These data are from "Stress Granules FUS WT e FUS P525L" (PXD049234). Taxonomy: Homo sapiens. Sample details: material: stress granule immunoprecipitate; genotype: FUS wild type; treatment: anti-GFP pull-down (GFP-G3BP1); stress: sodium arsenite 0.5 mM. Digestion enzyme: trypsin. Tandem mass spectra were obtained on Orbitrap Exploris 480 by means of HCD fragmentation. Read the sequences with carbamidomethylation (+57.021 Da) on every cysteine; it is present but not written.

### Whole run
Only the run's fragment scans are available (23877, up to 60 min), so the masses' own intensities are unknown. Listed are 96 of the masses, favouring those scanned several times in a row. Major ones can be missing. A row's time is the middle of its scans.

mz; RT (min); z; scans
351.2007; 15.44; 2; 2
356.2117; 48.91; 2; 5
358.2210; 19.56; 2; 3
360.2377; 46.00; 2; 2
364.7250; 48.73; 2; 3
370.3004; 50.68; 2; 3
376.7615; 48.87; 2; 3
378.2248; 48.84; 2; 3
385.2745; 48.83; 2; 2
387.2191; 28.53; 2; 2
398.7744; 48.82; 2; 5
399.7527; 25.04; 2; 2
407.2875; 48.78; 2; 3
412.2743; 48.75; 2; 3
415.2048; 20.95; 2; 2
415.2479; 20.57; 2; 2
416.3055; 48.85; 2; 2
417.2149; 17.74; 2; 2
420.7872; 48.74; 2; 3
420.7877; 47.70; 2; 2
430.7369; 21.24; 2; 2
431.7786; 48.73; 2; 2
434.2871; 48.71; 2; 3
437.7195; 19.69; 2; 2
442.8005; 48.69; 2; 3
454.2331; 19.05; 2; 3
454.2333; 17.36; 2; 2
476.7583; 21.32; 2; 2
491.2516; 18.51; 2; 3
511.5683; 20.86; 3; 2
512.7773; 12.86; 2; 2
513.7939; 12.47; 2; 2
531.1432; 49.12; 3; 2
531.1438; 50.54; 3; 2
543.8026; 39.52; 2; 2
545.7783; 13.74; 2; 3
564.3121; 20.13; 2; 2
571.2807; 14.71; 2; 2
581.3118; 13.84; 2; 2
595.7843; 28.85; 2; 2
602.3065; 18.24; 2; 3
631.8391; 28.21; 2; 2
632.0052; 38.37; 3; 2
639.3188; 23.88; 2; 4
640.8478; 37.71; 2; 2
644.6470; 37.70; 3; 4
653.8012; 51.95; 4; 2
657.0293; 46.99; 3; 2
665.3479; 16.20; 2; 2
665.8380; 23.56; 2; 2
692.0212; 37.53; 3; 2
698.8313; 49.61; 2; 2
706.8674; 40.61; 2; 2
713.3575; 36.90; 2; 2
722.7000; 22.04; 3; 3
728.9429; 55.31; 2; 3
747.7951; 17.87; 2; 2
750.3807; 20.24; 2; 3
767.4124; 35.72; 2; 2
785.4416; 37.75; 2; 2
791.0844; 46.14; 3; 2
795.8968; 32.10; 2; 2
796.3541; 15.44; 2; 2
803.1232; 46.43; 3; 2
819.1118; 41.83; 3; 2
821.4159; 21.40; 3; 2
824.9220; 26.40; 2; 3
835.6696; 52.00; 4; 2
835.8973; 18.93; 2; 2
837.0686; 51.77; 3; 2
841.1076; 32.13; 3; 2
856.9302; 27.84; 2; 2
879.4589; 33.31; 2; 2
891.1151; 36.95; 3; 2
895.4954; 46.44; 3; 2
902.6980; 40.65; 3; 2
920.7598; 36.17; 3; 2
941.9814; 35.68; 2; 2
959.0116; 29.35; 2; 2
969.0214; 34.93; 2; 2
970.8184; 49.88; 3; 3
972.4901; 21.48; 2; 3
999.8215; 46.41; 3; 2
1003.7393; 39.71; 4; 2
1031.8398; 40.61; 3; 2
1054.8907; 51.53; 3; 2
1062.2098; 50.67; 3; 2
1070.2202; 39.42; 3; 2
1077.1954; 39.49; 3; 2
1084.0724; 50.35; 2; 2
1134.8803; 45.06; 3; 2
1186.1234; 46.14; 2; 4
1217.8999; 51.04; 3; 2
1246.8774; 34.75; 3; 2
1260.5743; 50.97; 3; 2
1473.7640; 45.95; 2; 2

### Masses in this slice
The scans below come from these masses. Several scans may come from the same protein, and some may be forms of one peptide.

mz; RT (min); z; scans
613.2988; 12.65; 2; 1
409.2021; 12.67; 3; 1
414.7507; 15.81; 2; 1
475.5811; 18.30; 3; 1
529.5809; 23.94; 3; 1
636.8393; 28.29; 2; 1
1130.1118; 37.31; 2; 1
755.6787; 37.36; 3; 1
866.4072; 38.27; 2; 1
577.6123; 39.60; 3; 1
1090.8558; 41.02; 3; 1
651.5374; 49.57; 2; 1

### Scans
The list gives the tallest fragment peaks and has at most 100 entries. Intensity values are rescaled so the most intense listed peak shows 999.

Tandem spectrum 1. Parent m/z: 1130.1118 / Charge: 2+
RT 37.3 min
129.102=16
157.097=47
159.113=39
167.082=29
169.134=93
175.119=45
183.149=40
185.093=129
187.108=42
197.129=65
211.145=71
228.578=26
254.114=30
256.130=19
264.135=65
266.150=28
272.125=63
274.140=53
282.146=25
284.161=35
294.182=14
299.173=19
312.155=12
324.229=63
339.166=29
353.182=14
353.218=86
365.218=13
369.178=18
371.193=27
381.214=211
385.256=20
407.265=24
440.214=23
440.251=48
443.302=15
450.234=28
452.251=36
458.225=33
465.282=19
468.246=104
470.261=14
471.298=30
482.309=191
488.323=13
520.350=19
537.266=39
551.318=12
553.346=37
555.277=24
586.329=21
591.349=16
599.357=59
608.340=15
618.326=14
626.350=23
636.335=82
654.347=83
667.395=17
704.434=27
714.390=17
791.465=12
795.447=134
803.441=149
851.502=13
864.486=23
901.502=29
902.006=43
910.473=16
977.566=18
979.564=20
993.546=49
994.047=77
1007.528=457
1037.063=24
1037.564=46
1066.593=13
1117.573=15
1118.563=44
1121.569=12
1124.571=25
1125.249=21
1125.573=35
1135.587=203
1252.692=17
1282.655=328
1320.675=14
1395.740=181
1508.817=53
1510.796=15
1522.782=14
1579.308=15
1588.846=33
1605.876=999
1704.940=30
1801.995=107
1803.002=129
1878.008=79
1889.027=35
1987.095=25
Peak annotations: {"1605.876": "y14", "1007.528": "y9", "1282.655": "y11", "381.214": "internal PSPV", "1135.587": "y10", "482.309": "y4", "1395.740": "y12", "803.441": "y14++", "795.447": "y7", "1803.002": "y16 isotope", "185.093": "internal SP", "1801.995": "y16", "169.134": "internal PV-CO", "654.347": "b7", "636.335": "b7-H2O", "994.047": "y18++ isotope", "211.145": "internal PL", "264.135": "internal PSP-H2O", "197.129": "internal PV", "272.125": "internal SPS", "324.229": "internal PLL", "599.357": "internal PLLFQ", "1508.817": "y13", "274.140": "b3", "993.546": "y18++", "157.097": "internal SP-CO", "1037.564": "y19++ isotope", "175.119": "y1", "1118.563": "y10-NH3", "902.006": "y16++ isotope", "187.108": "b2", "183.149": "internal PL-CO", "537.266": "b6-H2O", "159.113": "a2", "553.346": "y5", "284.161": "internal VSP", "1889.027": "y17", "1588.846": "y14-NH3", "458.225": "b5", "254.114": "internal SPS-H2O", "471.298": "internal PLLF", "1704.940": "y15", "901.502": "y16++", "167.082": "internal SP-H2O", "266.150": "internal APP", "371.193": "b4", "282.146": "internal PSP", "555.277": "b6", "1037.063": "y19++", "407.265": "internal PVPL", "864.486": "b9", "440.214": "b5-H2O", "626.350": "a7", "385.256": "y3", "256.130": "b3-H2O", "520.350": "internal PVPLL", "465.282": "y4-NH3", "369.178": "internal SPSP", "977.566": "b10", "667.395": "y6", "1252.692": "b12", "910.473": "y8", "591.349": "internal PSPVPL", "1117.573": "y10-H2O", "353.182": "b4-H2O", "294.182": "internal PVP"}
Top candidate: SVSPSPVPLLFQPDQNAPPIR - 0.99
From: a variant or close relative of Kinesin-like protein KIF23 (KIF23, Q02241)

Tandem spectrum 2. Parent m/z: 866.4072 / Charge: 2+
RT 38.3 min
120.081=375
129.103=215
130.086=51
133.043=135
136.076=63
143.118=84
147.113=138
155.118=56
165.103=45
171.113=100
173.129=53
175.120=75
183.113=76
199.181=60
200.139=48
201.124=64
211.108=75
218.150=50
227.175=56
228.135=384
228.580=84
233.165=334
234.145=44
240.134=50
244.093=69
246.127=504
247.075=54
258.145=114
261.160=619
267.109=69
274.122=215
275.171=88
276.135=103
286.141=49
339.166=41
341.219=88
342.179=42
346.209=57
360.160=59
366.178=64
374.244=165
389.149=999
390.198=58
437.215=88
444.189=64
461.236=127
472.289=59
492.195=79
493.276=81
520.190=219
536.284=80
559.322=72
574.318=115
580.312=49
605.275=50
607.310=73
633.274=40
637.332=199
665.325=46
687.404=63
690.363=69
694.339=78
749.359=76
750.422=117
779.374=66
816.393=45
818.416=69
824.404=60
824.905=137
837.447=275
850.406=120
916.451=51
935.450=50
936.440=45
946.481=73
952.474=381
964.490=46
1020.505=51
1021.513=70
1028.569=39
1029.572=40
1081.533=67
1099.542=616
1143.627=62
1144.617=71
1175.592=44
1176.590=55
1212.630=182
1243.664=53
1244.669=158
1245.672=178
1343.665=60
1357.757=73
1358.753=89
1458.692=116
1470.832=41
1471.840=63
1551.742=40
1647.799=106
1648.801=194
Peak annotations: {"389.149": "b3", "261.160": "internal IF", "1099.542": "y10", "246.127": "a2", "952.474": "y9", "120.081": "imm(F)", "233.165": "internal IF-CO", "837.447": "y8", "520.190": "b4", "129.103": "y1-H2O", "274.122": "b2", "637.332": "y6", "1212.630": "y11", "147.113": "y1", "133.043": "a1", "750.422": "y7", "1458.692": "y13", "258.145": "internal SIG", "276.135": "internal FQ", "171.113": "internal IG", "143.118": "internal IG-CO", "493.276": "y4", "492.195": "a4", "1081.533": "y10-H2O", "201.124": "y2-NH3", "1343.665": "y12", "360.160": "internal LDM", "346.209": "y3", "247.075": "internal DM", "130.086": "y1-NH3", "605.275": "a5", "935.450": "y9-NH3", "218.150": "y2", "240.134": "internal SIG-H2O", "580.312": "y5", "200.139": "y2-H2O", "633.274": "b5"}
Top candidate: CLDMIFN(deam)SIGSFQAK - 0.99
From: Kinesin-like protein KIF23 (KIF23, Q02241)

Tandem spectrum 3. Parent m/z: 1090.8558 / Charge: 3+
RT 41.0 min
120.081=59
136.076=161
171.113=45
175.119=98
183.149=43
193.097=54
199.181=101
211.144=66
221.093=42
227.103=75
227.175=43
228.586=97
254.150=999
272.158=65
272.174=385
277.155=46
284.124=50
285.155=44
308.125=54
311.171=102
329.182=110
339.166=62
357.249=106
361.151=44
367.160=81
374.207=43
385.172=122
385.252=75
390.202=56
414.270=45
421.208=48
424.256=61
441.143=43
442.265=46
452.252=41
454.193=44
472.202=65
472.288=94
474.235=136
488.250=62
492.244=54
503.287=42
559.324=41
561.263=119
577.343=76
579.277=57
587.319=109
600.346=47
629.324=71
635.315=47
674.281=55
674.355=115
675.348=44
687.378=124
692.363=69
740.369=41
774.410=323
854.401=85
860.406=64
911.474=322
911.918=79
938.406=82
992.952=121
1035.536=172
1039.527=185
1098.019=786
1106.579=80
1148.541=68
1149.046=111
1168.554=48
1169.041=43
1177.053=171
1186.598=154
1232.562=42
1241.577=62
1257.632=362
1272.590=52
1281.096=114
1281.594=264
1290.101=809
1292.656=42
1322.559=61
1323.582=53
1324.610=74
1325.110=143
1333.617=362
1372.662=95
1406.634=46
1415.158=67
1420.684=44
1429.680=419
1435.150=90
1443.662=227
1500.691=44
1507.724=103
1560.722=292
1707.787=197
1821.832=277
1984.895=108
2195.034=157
Peak annotations: {"254.150": "b3-H2O", "1290.101": "y23++", "1098.019": "y19++", "1429.680": "y13", "272.174": "y2", "1257.632": "y11", "1333.617": "y24++", "774.410": "y7", "911.474": "y8", "1560.722": "y14", "1821.832": "y16", "1281.594": "y23-NH3++", "1443.662": "b27++", "1707.787": "y15", "1039.527": "y9", "1177.053": "y21++", "136.076": "imm(Y)", "2195.034": "y19", "1186.598": "y10", "1325.110": "y24-NH3++", "687.378": "y6", "385.172": "internal PEGT", "992.952": "y17++", "674.355": "b7-H2O", "1281.096": "y23-H2O++", "1149.046": "y20++ isotope", "329.182": "internal QSI", "587.319": "b6-H2O", "1984.895": "y17", "311.171": "internal QSI-H2O", "199.181": "internal LI-CO", "175.119": "y1", "1372.662": "y12", "472.288": "y4", "1435.150": "b27-NH3++", "854.401": "y15++", "227.103": "internal PE", "1324.610": "y24-H2O++", "629.324": "y11++", "692.363": "b7", "1148.541": "y20++", "1415.158": "y25++", "211.144": "internal PL", "272.158": "b3", "488.250": "internal PLYN", "1241.577": "y22++", "424.256": "b5-H2O", "120.081": "imm(F)", "308.125": "internal GYS", "193.097": "internal GY-CO", "284.124": "internal PEG", "421.208": "internal IGYS", "600.346": "y5", "635.315": "internal PLYNF", "442.265": "b5", "1406.634": "y25-NH3++", "277.155": "internal LY", "171.113": "internal IG", "414.270": "a5", "374.207": "internal PLY", "227.175": "internal LI", "183.149": "internal PL-CO", "1232.562": "y22-H2O++", "221.093": "internal GY"}
Top candidate: GTLIGYSPEGTPLYNFMGDAFQHSSQSIPR - 0.99
From: Proton-coupled zinc antiporter SLC30A5 (SLC30A5, Q8TAD4)

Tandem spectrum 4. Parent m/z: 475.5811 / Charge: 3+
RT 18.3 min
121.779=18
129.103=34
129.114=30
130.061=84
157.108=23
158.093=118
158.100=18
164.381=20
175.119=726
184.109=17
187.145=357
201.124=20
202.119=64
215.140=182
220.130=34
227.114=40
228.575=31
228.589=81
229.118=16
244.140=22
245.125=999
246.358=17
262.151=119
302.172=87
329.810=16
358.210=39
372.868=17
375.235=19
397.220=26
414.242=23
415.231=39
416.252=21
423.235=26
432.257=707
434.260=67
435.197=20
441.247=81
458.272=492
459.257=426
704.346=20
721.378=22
Peak annotations: none
Top candidate: no peptide assigned

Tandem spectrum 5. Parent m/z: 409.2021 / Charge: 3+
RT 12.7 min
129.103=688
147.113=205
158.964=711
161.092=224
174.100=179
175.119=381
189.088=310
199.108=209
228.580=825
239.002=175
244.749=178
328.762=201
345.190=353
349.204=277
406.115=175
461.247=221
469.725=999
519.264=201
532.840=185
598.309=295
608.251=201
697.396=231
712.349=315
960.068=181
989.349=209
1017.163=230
Peak annotations: {"469.725": "y8++", "175.119": "y1", "712.349": "y6", "189.088": "b2", "598.309": "y5", "161.092": "a2", "461.247": "y4", "519.264": "y9++"}
Top candidate: TSVPENHAQSR - 0.99
From: Serine/arginine repetitive matrix protein 2 (SRRM2, Q9UQ35)

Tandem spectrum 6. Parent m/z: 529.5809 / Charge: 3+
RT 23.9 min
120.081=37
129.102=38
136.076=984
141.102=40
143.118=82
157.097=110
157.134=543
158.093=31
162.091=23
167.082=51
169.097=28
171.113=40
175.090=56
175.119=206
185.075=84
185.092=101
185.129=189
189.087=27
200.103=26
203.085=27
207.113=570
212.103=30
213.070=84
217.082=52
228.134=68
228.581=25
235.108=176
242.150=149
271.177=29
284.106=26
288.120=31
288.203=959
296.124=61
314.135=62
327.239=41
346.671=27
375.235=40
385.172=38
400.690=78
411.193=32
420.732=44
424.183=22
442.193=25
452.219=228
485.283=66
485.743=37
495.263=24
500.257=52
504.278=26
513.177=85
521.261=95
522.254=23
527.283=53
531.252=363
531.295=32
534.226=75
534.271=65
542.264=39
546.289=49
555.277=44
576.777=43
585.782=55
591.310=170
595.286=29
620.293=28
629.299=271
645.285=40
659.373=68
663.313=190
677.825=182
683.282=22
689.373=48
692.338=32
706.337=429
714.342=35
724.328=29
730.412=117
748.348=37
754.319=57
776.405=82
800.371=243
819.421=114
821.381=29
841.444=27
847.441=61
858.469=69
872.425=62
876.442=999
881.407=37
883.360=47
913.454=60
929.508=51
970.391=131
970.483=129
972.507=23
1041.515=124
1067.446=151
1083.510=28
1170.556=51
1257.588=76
Peak annotations: {"175.119": "y1", "314.135": "y5-H2O++", "645.285": "y5", "714.342": "b6", "158.093": "y1-NH3"}
Top candidate: DRLEEALDPDEER - 0.90
From: Protein moonraker (KIAA0753, Q2KHM9)

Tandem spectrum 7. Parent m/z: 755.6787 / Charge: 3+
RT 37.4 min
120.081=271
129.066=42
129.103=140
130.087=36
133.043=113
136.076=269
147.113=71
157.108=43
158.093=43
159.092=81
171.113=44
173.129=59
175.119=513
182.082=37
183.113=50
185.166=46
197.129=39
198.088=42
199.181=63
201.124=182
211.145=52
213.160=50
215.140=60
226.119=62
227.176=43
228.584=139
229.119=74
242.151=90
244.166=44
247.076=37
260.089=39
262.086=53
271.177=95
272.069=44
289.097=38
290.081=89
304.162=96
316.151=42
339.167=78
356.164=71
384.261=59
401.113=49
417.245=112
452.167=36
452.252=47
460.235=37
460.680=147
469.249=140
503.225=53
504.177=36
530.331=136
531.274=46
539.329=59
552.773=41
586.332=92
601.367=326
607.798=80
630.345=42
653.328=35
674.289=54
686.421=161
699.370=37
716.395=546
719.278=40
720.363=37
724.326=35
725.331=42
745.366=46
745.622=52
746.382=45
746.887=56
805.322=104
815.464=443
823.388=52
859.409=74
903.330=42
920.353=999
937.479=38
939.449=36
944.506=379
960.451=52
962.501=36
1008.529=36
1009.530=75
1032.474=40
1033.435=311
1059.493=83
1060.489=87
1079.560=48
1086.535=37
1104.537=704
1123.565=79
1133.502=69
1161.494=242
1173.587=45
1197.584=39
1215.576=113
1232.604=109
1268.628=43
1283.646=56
Peak annotations: {"920.353": "b8", "1104.537": "y9", "716.395": "y6", "175.119": "y1", "815.464": "y7", "944.506": "y8", "601.367": "y5", "1033.435": "b9", "1161.494": "b10", "201.124": "internal DI-CO", "460.680": "b8++", "530.331": "y4", "133.043": "imm(C(cam))", "1215.576": "y10-NH3", "417.245": "y3", "1232.604": "y10", "805.322": "b7", "304.162": "y2", "242.151": "internal IQ", "290.081": "internal CE", "607.798": "y10-H2O++", "229.119": "internal DI", "1133.502": "a10", "199.181": "internal LL-CO", "674.289": "b6", "262.086": "internal CE-CO", "272.069": "internal CE-H2O", "227.176": "internal LL", "157.108": "y1-H2O", "158.093": "y1-NH3", "903.330": "b8-NH3", "552.773": "y9++", "1032.474": "y17++", "289.097": "internal QC", "1086.535": "y9-H2O", "247.076": "internal MD", "699.370": "y6-NH3", "452.167": "b8-NH3++", "504.177": "internal CEVD"}
Top candidate: SNDRNSMDIQCEVDALLER - 0.99
From: Kinesin-like protein KIF23 (KIF23, Q02241)

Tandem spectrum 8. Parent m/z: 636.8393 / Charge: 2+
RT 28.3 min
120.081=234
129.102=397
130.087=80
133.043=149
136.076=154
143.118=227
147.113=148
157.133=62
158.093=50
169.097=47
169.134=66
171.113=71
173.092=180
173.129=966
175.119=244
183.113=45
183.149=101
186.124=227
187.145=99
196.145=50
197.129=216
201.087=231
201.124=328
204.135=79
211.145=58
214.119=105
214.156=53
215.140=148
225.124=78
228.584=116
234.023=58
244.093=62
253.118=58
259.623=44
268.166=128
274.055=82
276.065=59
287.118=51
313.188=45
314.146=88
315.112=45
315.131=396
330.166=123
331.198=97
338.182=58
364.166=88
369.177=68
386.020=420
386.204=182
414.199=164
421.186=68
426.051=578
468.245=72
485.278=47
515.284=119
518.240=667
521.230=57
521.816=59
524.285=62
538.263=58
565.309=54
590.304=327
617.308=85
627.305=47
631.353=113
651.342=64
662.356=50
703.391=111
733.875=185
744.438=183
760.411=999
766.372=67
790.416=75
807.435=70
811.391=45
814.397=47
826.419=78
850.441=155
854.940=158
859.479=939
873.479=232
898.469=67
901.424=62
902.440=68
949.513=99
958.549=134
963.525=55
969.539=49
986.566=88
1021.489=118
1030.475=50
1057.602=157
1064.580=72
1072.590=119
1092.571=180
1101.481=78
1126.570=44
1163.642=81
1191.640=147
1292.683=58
Peak annotations: {"760.411": "y7", "859.479": "y8", "315.131": "b3", "590.304": "y5", "175.119": "y1", "201.087": "b2", "386.204": "a4", "173.092": "a2", "414.199": "b4", "958.549": "y9", "1072.590": "y10", "703.391": "y6", "158.093": "y1-NH3", "313.188": "internal NVV"}
Top candidate: AENVVGIGTWAR - 0.99
From: Armadillo repeat-containing X-linked protein 4 (ARMCX4, Q5H9R4)

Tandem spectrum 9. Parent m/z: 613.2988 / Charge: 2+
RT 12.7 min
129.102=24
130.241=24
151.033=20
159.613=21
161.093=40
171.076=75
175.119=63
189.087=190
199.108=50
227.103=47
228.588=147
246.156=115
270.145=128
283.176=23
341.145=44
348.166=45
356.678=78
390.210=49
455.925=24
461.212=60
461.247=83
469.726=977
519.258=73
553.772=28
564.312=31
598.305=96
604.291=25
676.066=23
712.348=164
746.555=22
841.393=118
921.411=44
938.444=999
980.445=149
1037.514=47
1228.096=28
Same neutral mass as scan 5, in a different charge state and at about the same time. The peaks in common include scan 5's b2, y1, y4, y5, y6, y8++ and y9++.
Peak annotations: {"938.444": "y8", "469.726": "y8++", "189.087": "b2", "712.348": "y6", "270.145": "b3-H2O", "841.393": "y7", "598.305": "y5", "461.247": "y4", "356.678": "y6++", "171.076": "b2-H2O", "519.258": "y9++", "175.119": "y1", "461.212": "y8-NH3++", "199.108": "internal PE-CO", "390.210": "y3", "227.103": "internal PE", "1037.514": "y9", "348.166": "y6-NH3++", "921.411": "y8-NH3", "341.145": "internal PEN", "161.093": "a2", "553.772": "y10-H2O++", "604.291": "p-H2O++"}
Top candidate: TSVPENHAQSR - 0.99
From: Serine/arginine repetitive matrix protein 2 (SRRM2, Q9UQ35)

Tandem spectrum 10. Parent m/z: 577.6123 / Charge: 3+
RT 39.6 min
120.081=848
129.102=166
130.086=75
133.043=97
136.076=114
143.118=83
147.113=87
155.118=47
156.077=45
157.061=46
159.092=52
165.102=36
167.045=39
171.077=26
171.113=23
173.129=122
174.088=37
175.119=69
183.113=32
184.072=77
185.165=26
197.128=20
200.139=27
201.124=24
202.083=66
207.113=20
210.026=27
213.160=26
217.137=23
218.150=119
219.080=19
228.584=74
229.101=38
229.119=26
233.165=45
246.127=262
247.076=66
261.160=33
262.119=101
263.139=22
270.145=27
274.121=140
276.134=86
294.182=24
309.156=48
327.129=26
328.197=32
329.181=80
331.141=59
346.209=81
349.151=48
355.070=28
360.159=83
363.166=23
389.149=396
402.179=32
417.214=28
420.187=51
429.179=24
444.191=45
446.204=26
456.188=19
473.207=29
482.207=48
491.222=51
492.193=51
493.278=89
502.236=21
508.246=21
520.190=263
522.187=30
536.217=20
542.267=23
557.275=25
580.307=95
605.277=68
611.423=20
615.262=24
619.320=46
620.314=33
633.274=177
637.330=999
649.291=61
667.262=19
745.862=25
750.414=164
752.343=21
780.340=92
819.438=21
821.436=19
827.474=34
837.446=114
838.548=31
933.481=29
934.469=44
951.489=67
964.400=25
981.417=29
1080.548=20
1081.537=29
Relative to scan 2, the neutral mass is about 0.98 Da lighter. The peaks in common include scan 2's y1, y2, y3, y4, y5, y6, y7 and y8. Moved by the same mass: that scan's y9 to 951.489.
Peak annotations: {"637.330": "y6", "120.081": "imm(F)", "389.149": "b3", "520.190": "b4", "246.127": "a2", "633.274": "b5", "129.102": "y1-H2O", "750.414": "y7", "274.121": "b2", "218.150": "y2", "837.446": "y8", "262.119": "internal FN", "133.043": "a1", "580.307": "y5", "780.340": "b6", "493.278": "y4", "147.113": "y1", "276.134": "internal FQ", "360.159": "internal LDM", "143.118": "internal IG-CO", "346.209": "y3", "329.181": "y3-NH3", "184.072": "internal NS-H2O", "130.086": "y1-NH3", "605.277": "a5", "951.489": "y9", "247.076": "internal DM", "202.083": "internal NS", "331.141": "internal FNS-H2O", "492.193": "a4", "420.187": "internal GSFQ", "349.151": "internal FNS", "619.320": "y6-H2O", "233.165": "internal IF-CO", "934.469": "y9-NH3", "174.088": "internal NS-CO", "261.160": "internal IF", "328.197": "y3-H2O", "1081.537": "y10-NH3", "933.481": "y9-H2O", "981.417": "b8", "200.139": "y2-H2O", "229.119": "internal LD", "615.262": "b5-H2O", "201.124": "y2-NH3", "171.113": "internal IG", "363.166": "internal SFQ", "752.343": "a6", "819.438": "y8-H2O", "1080.548": "y10-H2O", "219.080": "internal DM-CO"}
Top candidate: CLDMIFNSIGSFQAK - 0.99
From: Kinesin-like protein KIF23 (KIF23, Q02241)

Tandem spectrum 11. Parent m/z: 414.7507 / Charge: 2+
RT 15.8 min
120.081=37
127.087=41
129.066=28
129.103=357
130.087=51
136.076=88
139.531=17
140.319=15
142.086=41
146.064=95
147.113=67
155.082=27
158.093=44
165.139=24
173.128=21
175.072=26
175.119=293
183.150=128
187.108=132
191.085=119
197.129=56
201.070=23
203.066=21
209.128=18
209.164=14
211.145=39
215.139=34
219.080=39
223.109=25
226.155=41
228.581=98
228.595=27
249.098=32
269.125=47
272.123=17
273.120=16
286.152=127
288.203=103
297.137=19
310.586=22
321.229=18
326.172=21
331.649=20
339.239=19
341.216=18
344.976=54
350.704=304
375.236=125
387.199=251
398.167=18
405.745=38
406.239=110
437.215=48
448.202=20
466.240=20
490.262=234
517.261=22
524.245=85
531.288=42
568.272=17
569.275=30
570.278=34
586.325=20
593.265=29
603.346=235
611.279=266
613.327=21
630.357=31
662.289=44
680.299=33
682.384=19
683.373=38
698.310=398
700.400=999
Peak annotations: {"700.400": "y6", "350.704": "y6++", "175.119": "y1", "603.346": "y5", "490.262": "y4", "183.150": "internal PI-CO", "375.236": "y3", "406.239": "p-NH3++", "288.203": "y2", "158.093": "y1-NH3", "226.155": "b2", "211.145": "internal PI", "405.745": "p-H2O++", "683.373": "y6-NH3", "175.072": "internal DS-CO", "326.172": "internal PID", "203.066": "internal DS", "586.325": "y5-NH3", "682.384": "y6-H2O", "339.239": "b3", "321.229": "b3-H2O", "209.128": "b2-NH3"}
Top candidate: KPIDSLR - 0.99
From: Serine/arginine repetitive matrix protein 2 (SRRM2, Q9UQ35)

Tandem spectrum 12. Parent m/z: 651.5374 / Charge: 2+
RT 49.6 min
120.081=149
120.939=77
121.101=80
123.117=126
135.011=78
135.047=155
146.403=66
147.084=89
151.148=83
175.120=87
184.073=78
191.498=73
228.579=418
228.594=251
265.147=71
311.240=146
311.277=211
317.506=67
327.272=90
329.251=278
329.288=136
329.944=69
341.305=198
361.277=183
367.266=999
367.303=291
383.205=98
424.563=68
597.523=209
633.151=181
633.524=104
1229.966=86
Peak annotations: none
Top candidate: no reliable match

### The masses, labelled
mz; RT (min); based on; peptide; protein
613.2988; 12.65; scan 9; TSVPENHAQSR; SRRM2
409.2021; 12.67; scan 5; TSVPENHAQSR; SRRM2
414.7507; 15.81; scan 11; KPIDSLR; SRRM2
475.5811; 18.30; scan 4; unknown; -
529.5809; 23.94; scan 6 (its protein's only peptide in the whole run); DRLEEALDPDEER; KIAA0753 (rests on one peptide)
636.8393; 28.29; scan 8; AENVVGIGTWAR; ARMCX4
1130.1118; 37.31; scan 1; SVSPSPVPLLFQPDQNAPPIR; a variant or close relative of KIF23
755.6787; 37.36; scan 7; SNDRNSMDIQCEVDALLER; KIF23
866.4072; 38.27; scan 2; CLDMIFN(deam)SIGSFQAK; KIF23
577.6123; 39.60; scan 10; CLDMIFNSIGSFQAK; KIF23
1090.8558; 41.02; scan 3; GTLIGYSPEGTPLYNFMGDAFQHSSQSIPR; SLC30A5
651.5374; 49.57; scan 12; unknown; -

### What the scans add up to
- Scans 1, 2, 7 and 10: 3 peptides of Kinesin-like protein KIF23 (KIF23, Q02241) or of its close relatives.
- Scans 5, 9 and 11: 2 peptides of Serine/arginine repetitive matrix protein 2 (SRRM2, Q9UQ35). These scans cover residues 2170-2180 and 2680-2686 of its 2752 residues.